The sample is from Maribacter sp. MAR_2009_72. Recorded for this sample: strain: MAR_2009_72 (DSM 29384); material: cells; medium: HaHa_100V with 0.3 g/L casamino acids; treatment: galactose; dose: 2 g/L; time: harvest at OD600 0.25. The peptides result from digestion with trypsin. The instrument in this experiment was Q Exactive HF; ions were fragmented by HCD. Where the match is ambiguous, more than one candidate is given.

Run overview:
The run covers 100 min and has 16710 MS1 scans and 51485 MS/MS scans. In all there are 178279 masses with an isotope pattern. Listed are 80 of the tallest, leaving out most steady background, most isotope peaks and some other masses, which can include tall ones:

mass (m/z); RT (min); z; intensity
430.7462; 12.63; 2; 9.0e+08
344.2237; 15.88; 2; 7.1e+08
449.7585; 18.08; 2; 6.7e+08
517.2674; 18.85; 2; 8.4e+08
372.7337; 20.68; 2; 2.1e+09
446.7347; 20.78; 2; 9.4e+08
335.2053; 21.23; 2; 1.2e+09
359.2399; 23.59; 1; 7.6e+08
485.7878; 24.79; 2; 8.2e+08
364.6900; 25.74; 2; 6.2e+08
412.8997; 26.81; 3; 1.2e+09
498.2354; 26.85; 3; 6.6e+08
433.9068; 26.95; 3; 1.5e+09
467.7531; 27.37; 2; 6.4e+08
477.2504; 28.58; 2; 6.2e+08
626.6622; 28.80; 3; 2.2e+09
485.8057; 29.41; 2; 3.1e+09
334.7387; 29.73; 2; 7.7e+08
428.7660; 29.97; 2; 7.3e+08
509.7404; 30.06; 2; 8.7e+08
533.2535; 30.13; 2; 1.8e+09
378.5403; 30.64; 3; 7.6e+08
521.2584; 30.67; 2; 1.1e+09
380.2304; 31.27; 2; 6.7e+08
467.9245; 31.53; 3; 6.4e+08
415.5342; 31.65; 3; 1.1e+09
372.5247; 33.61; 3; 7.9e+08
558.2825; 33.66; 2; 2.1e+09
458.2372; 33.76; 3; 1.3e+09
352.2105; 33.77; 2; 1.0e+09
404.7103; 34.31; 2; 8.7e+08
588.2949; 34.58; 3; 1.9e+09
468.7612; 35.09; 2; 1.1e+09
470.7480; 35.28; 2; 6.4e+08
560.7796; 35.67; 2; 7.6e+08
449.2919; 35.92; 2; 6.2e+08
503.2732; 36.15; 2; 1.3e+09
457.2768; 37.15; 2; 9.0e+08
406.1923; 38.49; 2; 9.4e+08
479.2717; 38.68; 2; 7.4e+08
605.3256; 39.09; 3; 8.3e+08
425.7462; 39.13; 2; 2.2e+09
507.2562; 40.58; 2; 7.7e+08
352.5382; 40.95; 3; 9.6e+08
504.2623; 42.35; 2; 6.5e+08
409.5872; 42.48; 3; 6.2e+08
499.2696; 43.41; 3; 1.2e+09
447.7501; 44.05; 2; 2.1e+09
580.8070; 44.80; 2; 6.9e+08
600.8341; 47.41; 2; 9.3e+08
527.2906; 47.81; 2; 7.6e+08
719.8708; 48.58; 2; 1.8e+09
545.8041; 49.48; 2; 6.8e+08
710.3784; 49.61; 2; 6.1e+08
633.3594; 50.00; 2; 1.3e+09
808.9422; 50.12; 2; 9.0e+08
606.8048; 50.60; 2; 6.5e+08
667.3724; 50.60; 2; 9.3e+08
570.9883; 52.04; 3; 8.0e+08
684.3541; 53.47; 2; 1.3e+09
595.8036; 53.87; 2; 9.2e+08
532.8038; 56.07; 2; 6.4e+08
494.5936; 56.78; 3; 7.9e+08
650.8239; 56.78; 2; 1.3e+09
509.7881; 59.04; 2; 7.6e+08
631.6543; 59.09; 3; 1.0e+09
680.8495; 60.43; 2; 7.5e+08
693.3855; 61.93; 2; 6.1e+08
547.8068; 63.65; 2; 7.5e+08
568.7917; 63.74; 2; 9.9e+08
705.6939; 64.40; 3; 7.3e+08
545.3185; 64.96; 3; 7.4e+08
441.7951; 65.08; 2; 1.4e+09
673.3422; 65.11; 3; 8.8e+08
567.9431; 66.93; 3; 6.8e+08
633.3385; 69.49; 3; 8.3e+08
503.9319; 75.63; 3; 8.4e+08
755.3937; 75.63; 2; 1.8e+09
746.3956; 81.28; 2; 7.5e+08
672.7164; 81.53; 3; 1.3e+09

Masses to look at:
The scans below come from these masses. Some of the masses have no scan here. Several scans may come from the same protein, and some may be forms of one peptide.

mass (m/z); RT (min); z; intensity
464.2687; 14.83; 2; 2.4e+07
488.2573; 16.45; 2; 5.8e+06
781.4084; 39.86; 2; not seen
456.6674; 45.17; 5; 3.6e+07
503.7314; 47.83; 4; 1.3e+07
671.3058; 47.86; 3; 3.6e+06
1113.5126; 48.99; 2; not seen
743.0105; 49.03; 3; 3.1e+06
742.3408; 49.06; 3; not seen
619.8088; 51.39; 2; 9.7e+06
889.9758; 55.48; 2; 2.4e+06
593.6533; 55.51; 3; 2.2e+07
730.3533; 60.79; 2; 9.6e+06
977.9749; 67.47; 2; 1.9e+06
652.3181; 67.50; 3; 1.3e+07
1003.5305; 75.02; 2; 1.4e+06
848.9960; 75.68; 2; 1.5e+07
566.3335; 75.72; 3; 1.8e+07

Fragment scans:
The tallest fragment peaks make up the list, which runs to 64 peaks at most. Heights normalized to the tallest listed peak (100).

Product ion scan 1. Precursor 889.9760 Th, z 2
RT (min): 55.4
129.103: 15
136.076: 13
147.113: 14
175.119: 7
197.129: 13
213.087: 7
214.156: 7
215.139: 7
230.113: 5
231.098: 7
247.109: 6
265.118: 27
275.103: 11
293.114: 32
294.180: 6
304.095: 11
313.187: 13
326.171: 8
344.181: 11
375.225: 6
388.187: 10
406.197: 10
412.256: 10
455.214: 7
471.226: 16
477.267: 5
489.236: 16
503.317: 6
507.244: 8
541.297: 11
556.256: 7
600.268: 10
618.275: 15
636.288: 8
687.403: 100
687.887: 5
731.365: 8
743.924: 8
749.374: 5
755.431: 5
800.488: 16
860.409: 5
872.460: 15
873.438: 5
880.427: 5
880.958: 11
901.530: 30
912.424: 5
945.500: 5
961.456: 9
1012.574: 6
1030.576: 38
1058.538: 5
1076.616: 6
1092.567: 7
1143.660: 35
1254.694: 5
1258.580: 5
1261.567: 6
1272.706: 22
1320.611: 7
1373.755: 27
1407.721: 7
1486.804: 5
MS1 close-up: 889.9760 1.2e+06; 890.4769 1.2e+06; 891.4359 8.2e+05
ID: EYLTELETIPSKVEK
Probability correct: 0.99
Labelled peaks:
y1-H2O: 129.103
Y immonium: 136.076
y1: 147.113
internal LT-H2O: 197.129
internal TE-H2O: 213.087
internal LT: 215.139
internal TE: 231.098
a2: 265.118
b2-H2O: 275.103
b2: 293.114
internal PSK: 313.187
internal LTE-H2O: 326.171
internal LTE: 344.181
y3: 375.225
b3-H2O: 388.187
b3: 406.197
internal PSKV: 412.256
b4-H2O: 489.236
y4: 503.317
b4: 507.244
internal PSKVE: 541.297
b5-H2O: 618.275
b5: 636.288
y6: 687.403
b6-H2O: 731.365
y13^2: 743.924
b6: 749.374
y7: 800.488
b7-H2O: 860.409
y8: 901.530
b8-H2O: 961.456
y9-H2O: 1012.574
y9: 1030.576
y10: 1143.660
y11-H2O: 1254.694
y11: 1272.706
y12: 1373.755

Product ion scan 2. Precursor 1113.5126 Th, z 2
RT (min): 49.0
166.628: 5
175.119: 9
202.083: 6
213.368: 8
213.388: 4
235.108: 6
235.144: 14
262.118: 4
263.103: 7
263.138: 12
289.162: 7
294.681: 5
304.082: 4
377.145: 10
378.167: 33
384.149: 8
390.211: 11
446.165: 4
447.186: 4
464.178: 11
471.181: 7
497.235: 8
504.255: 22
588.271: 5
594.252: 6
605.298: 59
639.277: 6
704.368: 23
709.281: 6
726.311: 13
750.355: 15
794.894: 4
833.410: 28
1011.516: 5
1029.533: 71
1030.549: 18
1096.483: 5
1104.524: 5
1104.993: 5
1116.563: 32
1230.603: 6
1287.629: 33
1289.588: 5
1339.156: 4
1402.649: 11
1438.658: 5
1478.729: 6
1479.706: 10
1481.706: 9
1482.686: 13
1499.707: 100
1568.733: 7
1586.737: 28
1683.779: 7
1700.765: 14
ID: YVDFNSPDGNSPVEVTNTNR at M+1
Probability correct: 0.99
Labelled peaks:
y1: 175.119
internal NS: 202.083
internal DF-CO: 235.108
a2: 235.144
internal FN: 262.118
internal DF: 263.103
b2: 263.138
y2: 289.162
internal DFN: 377.145
b3: 378.167
internal PDGN: 384.149
y3: 390.211
internal DFNS: 464.178
internal PDGNS: 471.181
y4: 504.255
y5-NH3: 588.271
y5: 605.298
b5: 639.277
y6: 704.368
b6-NH3: 709.281
b6: 726.311
y14^2: 750.355
y7: 833.410
y9-H2O: 1011.516
y9: 1029.533
y10: 1116.563
y11: 1230.603
y12: 1287.629
y13: 1402.649
y14-H2O: 1481.706
y14-NH3: 1482.686
y14: 1499.707
y15-H2O: 1568.733
y15: 1586.737
y16: 1700.765

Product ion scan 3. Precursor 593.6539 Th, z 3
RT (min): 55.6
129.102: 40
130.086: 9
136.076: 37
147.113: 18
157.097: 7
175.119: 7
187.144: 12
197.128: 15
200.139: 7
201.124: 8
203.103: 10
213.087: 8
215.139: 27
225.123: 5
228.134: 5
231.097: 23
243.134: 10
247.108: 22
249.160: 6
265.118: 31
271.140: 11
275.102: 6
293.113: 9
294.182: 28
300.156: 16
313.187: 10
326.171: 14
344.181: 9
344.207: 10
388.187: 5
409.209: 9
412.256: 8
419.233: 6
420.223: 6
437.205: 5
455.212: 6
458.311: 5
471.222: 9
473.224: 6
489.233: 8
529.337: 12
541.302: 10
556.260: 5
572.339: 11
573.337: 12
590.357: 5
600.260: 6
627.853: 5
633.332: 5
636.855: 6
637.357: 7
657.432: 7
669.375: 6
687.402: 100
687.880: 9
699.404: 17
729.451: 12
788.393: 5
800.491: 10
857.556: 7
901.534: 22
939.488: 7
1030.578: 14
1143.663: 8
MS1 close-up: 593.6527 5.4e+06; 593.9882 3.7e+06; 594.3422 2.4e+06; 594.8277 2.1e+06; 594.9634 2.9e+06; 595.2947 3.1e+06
The same neutral mass as scan 1, in a different charge state and at about the same time. Recurring here: scan 1's b2, y1, y6, y7, y8, y9 and y10.
ID: EYLTELETIPSKVEK
Probability correct: 0.99
Labelled peaks:
y1-H2O: 129.102
y1-NH3: 130.086
Y immonium: 136.076
y1: 147.113
a2: 265.118
b2-H2O: 275.102
b2: 293.113
internal PSK: 313.187
internal LTE-H2O: 326.171
internal LTE: 344.181
y6^2: 344.207
b3-H2O: 388.187
internal PSKV: 412.256
internal TELE: 473.224
b4-H2O: 489.233
internal PSKVE: 541.302
y10^2: 572.339
y5: 590.357
y11-H2O^2: 627.853
y11^2: 636.855
y11^2+i: 637.357
y6: 687.402
y7: 800.491
y8: 901.534
y9: 1030.578
y10: 1143.663

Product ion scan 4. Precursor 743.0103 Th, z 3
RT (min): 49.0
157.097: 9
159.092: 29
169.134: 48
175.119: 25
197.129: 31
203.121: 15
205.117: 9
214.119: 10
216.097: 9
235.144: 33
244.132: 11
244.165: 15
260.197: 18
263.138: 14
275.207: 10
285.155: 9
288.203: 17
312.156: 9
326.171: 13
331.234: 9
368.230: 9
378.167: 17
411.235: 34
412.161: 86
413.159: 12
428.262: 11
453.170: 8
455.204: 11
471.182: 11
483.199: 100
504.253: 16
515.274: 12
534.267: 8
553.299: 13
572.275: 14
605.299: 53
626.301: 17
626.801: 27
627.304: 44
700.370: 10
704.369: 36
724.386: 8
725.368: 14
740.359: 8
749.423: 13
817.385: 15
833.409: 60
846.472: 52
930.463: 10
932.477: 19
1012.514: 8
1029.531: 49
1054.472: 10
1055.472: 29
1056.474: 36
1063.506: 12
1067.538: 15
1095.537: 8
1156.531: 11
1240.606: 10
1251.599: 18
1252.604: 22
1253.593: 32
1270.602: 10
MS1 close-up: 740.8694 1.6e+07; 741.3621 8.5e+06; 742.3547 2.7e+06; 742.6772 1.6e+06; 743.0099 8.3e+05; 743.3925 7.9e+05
ID: YVDFNSPDGNSPVEVTNTNR at M+2
Probability correct: 0.85
Labelled peaks:
y1: 175.119
a2: 235.144
b2: 263.138
internal PVE: 326.171
b3: 378.167
internal PDGNS: 471.182
y4: 504.253
y9^2: 515.274
y5: 605.299
y6: 704.369
y7: 833.409
y8: 932.477
y9-NH3: 1012.514
y9: 1029.531
y12-NH3: 1270.602

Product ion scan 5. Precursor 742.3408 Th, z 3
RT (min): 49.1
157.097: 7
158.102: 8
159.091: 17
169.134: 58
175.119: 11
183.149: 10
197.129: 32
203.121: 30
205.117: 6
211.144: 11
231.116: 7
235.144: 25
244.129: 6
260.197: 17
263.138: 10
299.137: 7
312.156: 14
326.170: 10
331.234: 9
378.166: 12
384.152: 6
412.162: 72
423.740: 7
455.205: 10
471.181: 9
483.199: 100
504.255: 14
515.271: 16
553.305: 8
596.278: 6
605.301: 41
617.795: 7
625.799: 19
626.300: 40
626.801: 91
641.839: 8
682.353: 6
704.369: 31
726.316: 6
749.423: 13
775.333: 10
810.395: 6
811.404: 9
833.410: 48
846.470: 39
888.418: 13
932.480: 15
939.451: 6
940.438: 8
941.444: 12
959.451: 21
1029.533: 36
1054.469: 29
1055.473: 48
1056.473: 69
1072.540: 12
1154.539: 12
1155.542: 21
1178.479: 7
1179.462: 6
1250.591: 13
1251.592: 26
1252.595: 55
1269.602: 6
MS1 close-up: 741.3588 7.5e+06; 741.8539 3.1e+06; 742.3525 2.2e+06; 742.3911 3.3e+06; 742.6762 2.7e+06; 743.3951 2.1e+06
ID: YVDFNSPDGNSPVEVTNTNR
Probability correct: 0.99
Labelled peaks:
y1: 175.119
a2: 235.144
b2: 263.138
internal NSP: 299.137
internal PVE: 326.170
b3: 378.166
internal PDGN: 384.152
internal PDGNS: 471.181
y4: 504.255
y9^2: 515.271
y5: 605.301
y6: 704.369
b6: 726.316
y7: 833.410
y8: 932.480
y9: 1029.533
b11-H2O: 1178.479
b11-NH3: 1179.462

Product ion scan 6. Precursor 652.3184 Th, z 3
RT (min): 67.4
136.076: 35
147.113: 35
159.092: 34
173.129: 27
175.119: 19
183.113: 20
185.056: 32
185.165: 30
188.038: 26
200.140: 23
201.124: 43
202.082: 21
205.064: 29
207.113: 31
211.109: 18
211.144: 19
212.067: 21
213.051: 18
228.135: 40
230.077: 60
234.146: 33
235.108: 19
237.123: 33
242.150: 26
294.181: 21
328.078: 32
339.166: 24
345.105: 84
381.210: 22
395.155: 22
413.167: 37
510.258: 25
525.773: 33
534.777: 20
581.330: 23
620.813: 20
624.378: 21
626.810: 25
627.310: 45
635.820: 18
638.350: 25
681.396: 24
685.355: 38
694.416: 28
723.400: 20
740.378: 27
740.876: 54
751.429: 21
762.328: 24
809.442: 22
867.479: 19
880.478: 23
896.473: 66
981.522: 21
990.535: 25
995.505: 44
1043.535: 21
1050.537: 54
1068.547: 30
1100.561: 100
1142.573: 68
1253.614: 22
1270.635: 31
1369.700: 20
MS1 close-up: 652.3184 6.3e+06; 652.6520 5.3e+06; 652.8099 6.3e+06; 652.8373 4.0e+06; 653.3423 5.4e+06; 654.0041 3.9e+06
ID: DNDLQVQFDELKEFSK
Probability correct: 0.99
Labelled peaks:
y1: 147.113
internal QV-CO: 200.140
a2: 202.082
internal FS-CO: 207.113
b2-H2O: 212.067
b2-NH3: 213.051
internal QV: 228.135
b2: 230.077
y2: 234.146
internal FS: 235.108
internal LQ: 242.150
b3-NH3: 328.078
b3: 345.105
y3: 381.210
y4: 510.258
y10-H2O^2: 626.810
y10-NH3^2: 627.310
y10^2: 635.820
y5: 638.350
y11^2: 685.355
y12-H2O^2: 740.378
y12-NH3^2: 740.876
y6: 751.429
y7: 880.478
y8: 995.505
y9: 1142.573
y10-NH3: 1253.614
y10: 1270.635
y11: 1369.700

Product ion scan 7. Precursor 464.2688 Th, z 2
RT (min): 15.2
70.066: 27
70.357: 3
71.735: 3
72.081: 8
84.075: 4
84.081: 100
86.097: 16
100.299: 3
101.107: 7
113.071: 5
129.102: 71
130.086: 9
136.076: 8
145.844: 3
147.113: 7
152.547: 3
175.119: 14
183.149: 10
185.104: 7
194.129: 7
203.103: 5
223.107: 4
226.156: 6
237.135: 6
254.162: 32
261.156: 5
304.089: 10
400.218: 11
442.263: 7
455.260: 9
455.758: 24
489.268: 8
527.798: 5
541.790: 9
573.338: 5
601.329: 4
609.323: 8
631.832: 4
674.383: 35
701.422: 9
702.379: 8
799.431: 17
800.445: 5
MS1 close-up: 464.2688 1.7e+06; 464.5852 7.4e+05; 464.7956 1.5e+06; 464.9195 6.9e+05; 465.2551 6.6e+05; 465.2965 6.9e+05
ID: KPEEVGIR
Probability correct: 0.75
Labelled peaks:
P immonium: 70.066
V immonium: 72.081
K-NH3 immonium: 84.081
L/I immonium: 86.097
a1: 101.107
y1: 175.119
b2: 226.156
y7^2: 400.218
p-H2O^2: 455.260
p-NH3^2: 455.758
y5: 573.338
y6: 702.379
y7: 799.431

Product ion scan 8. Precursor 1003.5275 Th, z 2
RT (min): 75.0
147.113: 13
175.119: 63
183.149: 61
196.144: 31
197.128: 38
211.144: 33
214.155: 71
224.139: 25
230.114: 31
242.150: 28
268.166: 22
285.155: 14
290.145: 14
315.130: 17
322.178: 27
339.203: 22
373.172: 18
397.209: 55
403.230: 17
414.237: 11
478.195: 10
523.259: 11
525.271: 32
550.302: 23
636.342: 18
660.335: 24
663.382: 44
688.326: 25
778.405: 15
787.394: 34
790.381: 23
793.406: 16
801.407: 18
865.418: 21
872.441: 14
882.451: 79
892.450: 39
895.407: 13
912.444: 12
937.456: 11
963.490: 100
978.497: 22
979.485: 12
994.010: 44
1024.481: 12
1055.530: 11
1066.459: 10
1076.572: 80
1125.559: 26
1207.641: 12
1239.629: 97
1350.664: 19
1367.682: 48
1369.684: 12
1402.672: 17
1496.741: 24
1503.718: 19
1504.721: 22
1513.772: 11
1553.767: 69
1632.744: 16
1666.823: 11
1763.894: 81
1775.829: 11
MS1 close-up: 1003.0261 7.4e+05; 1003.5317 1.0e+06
ID: QLPLGEQYIANDLFLDR at M+1
Probability correct: 0.99
Labelled peaks:
y1: 175.119
internal LP-CO: 183.149
internal LP: 211.144
a2: 214.155
b2-H2O: 224.139
b2: 242.150
internal PLG: 268.166
y2: 290.145
internal GEQ: 315.130
b3-NH3: 322.178
b3: 339.203
internal PLGE: 397.209
y3: 403.230
internal GEQY: 478.195
y4: 550.302
y5: 663.382
internal PLGEQY: 688.326
y6: 778.405
y15^2: 882.451
y7: 892.450
b8-NH3: 912.444
y8: 963.490
p-H2O^2: 994.010
y9: 1076.572
y10: 1239.629
y11-NH3: 1350.664
y11: 1367.682
y12: 1496.741
y13: 1553.767
y15: 1763.894

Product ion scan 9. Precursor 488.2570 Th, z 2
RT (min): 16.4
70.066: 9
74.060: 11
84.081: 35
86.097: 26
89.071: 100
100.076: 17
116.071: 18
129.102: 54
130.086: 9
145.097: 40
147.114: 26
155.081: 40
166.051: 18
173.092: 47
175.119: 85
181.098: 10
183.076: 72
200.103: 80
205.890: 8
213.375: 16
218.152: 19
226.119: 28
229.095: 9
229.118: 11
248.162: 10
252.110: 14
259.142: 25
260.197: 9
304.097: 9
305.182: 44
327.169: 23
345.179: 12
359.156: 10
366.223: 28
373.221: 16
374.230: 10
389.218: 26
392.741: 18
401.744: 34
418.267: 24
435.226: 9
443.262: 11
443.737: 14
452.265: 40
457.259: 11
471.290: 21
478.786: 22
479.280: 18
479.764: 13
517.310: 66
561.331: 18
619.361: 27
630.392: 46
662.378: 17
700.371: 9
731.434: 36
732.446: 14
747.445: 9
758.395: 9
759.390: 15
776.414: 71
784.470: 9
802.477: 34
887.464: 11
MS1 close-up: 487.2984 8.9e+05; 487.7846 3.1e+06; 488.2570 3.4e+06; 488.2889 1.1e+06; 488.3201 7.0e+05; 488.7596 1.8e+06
ID: AQNTE[+14.0157]LSAK
Probability correct: 0.90
Labelled peaks:
T immonium: 74.060
K-NH3 immonium: 84.081
L/I immonium: 86.097
y1-H2O: 129.102
y1-NH3: 130.086
y1: 147.114
b2-NH3: 183.076
b2: 200.103
y2: 218.152
y3: 305.182
internal NTE[+14.0157]: 359.156
y4: 418.267
y8-H2O^2: 443.737
y5: 561.331
y6: 662.378
y7-H2O: 758.395
y7-NH3: 759.390
y7: 776.414
y8-NH3: 887.464

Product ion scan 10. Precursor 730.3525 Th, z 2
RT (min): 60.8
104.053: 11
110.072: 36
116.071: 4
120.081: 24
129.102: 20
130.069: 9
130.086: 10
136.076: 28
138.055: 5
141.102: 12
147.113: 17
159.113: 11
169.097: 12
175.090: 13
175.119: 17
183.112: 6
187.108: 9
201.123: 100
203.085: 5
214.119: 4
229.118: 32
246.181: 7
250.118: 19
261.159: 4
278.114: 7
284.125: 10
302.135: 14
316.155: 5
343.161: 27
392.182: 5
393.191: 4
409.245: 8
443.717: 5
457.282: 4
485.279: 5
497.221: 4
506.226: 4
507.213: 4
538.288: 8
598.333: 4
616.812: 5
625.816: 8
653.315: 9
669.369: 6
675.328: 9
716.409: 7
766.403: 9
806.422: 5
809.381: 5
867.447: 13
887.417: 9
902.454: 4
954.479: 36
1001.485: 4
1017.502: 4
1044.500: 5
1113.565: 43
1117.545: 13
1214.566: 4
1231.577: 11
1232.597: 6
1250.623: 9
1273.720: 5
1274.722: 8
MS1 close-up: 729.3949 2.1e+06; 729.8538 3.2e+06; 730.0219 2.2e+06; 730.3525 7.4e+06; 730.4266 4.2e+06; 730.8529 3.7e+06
ID: DINYSTLDEYVK
Probability correct: 0.99
Labelled peaks:
y1-H2O: 129.102
y1-NH3: 130.086
Y immonium: 136.076
y1: 147.113
a2: 201.123
b2: 229.118
y2: 246.181
internal NY-CO: 250.118
internal NY: 278.114
b3: 343.161
internal EYV: 392.182
y3: 409.245
b4: 506.226
internal DEYV: 507.213
y4: 538.288
y5: 653.315
y6: 766.403
y7: 867.447
y8: 954.479
y9: 1117.545
y10-NH3: 1214.566
y10: 1231.577

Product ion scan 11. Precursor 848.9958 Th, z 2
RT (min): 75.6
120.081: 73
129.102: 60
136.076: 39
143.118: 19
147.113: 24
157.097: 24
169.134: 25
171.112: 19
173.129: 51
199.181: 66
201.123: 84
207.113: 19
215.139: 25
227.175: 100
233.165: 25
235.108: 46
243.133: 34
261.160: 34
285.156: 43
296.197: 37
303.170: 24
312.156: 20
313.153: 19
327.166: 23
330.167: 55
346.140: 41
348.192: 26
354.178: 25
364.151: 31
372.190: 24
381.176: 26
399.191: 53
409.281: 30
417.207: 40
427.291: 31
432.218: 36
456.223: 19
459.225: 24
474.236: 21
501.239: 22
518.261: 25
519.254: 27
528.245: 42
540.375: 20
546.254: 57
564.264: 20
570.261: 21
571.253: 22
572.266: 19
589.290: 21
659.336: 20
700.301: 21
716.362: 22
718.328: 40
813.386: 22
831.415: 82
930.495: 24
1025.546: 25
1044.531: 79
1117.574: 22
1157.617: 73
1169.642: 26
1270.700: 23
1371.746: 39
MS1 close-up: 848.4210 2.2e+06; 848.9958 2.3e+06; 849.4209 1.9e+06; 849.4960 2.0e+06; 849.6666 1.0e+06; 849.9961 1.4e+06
ID: ILVTLINVLEQNEAK
Probability correct: 0.99
Labelled peaks:
y1-H2O: 129.102
y1: 147.113
a2: 199.181
y2-NH3: 201.123
b2: 227.175
y3-NH3: 330.167
b4-H2O: 409.281
b4: 427.291
b5: 540.375
y5-NH3: 572.266
y5: 589.290
y7: 831.415
y8: 930.495
y9: 1044.531
y10: 1157.617
y11: 1270.700
y12: 1371.746

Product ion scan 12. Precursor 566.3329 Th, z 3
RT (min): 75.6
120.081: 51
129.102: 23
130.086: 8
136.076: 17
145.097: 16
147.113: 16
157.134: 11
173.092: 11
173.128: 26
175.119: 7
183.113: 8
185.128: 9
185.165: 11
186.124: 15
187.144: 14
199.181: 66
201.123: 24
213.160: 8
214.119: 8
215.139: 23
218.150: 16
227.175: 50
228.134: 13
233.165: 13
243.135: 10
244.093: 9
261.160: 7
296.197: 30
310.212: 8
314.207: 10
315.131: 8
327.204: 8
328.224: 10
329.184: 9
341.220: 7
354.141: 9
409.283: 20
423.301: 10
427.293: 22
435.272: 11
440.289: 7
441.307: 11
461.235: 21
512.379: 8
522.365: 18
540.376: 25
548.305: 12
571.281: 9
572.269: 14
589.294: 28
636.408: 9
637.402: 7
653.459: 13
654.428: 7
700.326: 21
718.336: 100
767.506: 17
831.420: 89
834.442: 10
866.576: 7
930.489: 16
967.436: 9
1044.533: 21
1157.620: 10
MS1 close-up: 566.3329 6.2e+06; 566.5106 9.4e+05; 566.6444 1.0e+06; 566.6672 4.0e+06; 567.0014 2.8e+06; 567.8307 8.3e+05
Same neutral mass as scan 11, in a different charge state and at about the same time. Recurring here: scan 11's b4, b5, y1, y5, y7, y8, y9 and y10.
ID: ILVTLINVLEQNEAK
Probability correct: 0.98
Labelled peaks:
y1-H2O: 129.102
y1-NH3: 130.086
y1: 147.113
internal LV-CO: 185.165
internal NV-CO: 186.124
internal TL-CO: 187.144
a2: 199.181
y2-NH3: 201.123
internal LV: 213.160
internal NV: 214.119
internal TL: 215.139
y2: 218.150
b2: 227.175
internal IN: 228.134
internal LE: 243.135
internal NE: 244.093
internal LVT-H2O: 296.197
internal TLI-H2O: 310.212
internal LVT: 314.207
internal NEA: 315.131
internal INV: 327.204
internal TLI: 328.224
y3-H2O: 329.184
internal LIN: 341.220
b4-H2O: 409.283
b4: 427.293
internal LINV: 440.289
y4: 461.235
a5: 512.379
b5-H2O: 522.365
b5: 540.376
y5-H2O: 571.281
y5-NH3: 572.269
y5: 589.294
b6: 653.459
y6-H2O: 700.326
y6: 718.336
b7: 767.506
y7: 831.420
b8: 866.576
y8: 930.489
y9: 1044.533
y10: 1157.620

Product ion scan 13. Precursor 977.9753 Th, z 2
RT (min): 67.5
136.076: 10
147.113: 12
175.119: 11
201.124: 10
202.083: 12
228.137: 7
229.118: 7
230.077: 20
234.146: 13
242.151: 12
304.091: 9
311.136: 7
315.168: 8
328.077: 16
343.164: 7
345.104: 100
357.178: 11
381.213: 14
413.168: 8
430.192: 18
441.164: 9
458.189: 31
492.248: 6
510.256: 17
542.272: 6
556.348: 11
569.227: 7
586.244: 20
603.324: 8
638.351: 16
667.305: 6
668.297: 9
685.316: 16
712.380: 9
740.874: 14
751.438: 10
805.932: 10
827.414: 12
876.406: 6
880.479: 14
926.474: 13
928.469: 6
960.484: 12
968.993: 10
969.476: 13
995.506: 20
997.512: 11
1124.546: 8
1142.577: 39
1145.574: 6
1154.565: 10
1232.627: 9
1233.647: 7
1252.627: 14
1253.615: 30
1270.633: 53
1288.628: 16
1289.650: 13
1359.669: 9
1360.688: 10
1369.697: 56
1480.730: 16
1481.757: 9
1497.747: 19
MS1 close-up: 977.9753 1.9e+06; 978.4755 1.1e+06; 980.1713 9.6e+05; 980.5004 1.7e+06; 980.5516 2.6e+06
The same neutral mass as scan 6, at another charge and at about the same time. Recurring here: scan 6's y4, y5, y6, y7, y8, y9, y10 and y11.
ID: DNDLQVQFDELKEFSK
Probability correct: 0.99
Labelled peaks:
y1: 147.113
internal DL-CO: 201.124
a2: 202.083
internal QV: 228.137
internal DL: 229.118
b2: 230.077
y2: 234.146
internal LQ: 242.151
b3-NH3: 328.077
internal NDL: 343.164
b3: 345.104
internal DLQ: 357.178
y3: 381.213
a4: 430.192
b4-NH3: 441.164
b4: 458.189
y4-H2O: 492.248
y4: 510.256
b5-NH3: 569.227
b5: 586.244
y5: 638.351
b6-H2O: 667.305
b6: 685.316
y12-NH3^2: 740.874
y6: 751.438
y13^2: 805.932
y7: 880.479
y8: 995.506
y9: 1142.577
y10-H2O: 1252.627
y10-NH3: 1253.615
y10: 1270.633
y11: 1369.697
y12-NH3: 1480.730
y12: 1497.747

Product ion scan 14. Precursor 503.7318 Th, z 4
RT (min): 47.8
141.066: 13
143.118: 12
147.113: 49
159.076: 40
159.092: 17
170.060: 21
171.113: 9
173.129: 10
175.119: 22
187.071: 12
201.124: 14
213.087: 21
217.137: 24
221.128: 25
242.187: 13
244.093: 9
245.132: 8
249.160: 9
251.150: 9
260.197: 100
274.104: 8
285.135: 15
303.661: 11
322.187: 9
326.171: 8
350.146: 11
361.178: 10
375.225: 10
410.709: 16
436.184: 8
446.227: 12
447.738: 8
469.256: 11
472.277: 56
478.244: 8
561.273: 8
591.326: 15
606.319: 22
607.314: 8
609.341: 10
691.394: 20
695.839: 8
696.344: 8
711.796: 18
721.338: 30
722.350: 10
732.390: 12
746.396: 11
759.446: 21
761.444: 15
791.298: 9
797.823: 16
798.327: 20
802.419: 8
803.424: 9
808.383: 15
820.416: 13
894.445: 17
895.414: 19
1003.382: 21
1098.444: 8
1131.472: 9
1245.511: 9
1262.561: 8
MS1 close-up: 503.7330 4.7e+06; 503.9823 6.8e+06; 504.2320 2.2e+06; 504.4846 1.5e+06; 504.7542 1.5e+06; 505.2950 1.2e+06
ID: GTGDAGYKFDDEFHPDLK
Probability correct: 0.99
Labelled peaks:
b2-H2O: 141.066
y1: 147.113
b2: 159.076
y2-H2O: 242.187
internal GDA: 244.093
y2: 260.197
internal TGD: 274.104
internal PDL: 326.171
internal HPD: 350.146
y3: 375.225
y4: 472.277
y14^3: 561.273
y5-H2O: 591.326
y5: 609.341
y11^2: 695.839
y11^2+i: 696.344
y10: 1262.561

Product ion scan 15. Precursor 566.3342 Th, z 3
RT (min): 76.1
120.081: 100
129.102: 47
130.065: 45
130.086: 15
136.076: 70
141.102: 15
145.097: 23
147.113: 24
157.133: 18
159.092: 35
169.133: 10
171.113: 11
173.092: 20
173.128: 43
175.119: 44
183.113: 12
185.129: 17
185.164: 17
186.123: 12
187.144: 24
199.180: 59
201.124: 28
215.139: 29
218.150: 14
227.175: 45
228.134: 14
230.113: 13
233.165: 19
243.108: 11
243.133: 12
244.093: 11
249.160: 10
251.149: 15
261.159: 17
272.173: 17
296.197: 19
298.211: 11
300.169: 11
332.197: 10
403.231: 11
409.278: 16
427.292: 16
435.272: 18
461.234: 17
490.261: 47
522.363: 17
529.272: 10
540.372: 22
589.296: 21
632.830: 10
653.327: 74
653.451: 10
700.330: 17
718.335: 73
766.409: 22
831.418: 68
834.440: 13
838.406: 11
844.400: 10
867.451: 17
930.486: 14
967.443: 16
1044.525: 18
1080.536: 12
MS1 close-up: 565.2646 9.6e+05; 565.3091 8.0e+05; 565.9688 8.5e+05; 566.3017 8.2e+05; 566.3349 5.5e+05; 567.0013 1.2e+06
The same neutral mass as scan 11, at another charge. Recurring here: scan 11's b2, b4, b5, y1, y5, y7, y8 and y9.
ID: ILVTLINVLEQNEAK
Probability correct: 0.99
Labelled peaks:
y1-H2O: 129.102
y1-NH3: 130.086
y1: 147.113
a2: 199.180
y2-NH3: 201.124
y2: 218.150
b2: 227.175
b4-H2O: 409.278
b4: 427.292
y4: 461.234
b5-H2O: 522.363
b5: 540.372
y5: 589.296
b6: 653.451
y6-H2O: 700.330
y6: 718.335
y7: 831.418
y8: 930.486
y9: 1044.525

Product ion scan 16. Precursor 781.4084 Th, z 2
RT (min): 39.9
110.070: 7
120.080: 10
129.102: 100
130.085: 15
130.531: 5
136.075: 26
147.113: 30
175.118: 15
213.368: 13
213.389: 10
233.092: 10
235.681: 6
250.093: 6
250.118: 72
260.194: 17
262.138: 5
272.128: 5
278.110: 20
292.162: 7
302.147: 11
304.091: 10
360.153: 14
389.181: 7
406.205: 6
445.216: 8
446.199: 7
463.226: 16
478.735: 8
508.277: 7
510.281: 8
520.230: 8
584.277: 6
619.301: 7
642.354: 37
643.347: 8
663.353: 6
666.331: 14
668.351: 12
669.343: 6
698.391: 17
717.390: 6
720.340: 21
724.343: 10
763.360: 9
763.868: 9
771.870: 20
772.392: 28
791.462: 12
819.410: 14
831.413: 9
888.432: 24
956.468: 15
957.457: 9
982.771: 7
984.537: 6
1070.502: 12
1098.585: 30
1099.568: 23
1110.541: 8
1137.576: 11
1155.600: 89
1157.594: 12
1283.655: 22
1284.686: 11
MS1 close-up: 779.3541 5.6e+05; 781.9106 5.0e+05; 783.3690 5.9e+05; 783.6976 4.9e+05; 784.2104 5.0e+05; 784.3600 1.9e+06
ID: NYKGPLGYGTYSIK at M+1
Probability correct: 0.99
Labelled peaks:
y1-H2O: 129.102
y1-NH3: 130.085
Y immonium: 136.075
y1: 147.113
a2: 250.118
y2: 260.194
b2: 278.110
internal YK: 292.162
b3-NH3: 389.181
b3: 406.205
b4-H2O: 445.216
b4-NH3: 446.199
b4: 463.226
y4: 510.281
y12^2: 642.354
y6: 668.351
p-NH3^2: 772.392
y7: 831.413
y8: 888.432
y10: 1098.585
y11-H2O: 1137.576
y11: 1155.600

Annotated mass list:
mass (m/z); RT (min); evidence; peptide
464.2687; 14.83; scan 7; KPEEVGIR (uncertain)
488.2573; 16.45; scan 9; AQNTE[+14.0157]LSAK
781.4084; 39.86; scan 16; NYKGPLGYGTYSIK at M+1
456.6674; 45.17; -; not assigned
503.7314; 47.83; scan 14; GTGDAGYKFDDEFHPDLK
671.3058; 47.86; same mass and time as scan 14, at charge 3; GTGDAGYKFDDEFHPDLK
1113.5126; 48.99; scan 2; YVDFNSPDGNSPVEVTNTNR at M+1
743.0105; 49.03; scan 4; YVDFNSPDGNSPVEVTNTNR at M+2
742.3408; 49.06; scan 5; YVDFNSPDGNSPVEVTNTNR
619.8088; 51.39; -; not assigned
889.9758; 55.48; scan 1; EYLTELETIPSKVEK
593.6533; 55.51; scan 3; EYLTELETIPSKVEK
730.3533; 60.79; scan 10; DINYSTLDEYVK
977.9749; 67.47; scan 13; DNDLQVQFDELKEFSK
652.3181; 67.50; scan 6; DNDLQVQFDELKEFSK
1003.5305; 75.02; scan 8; QLPLGEQYIANDLFLDR at M+1
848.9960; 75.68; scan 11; ILVTLINVLEQNEAK
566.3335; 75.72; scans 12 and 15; ILVTLINVLEQNEAK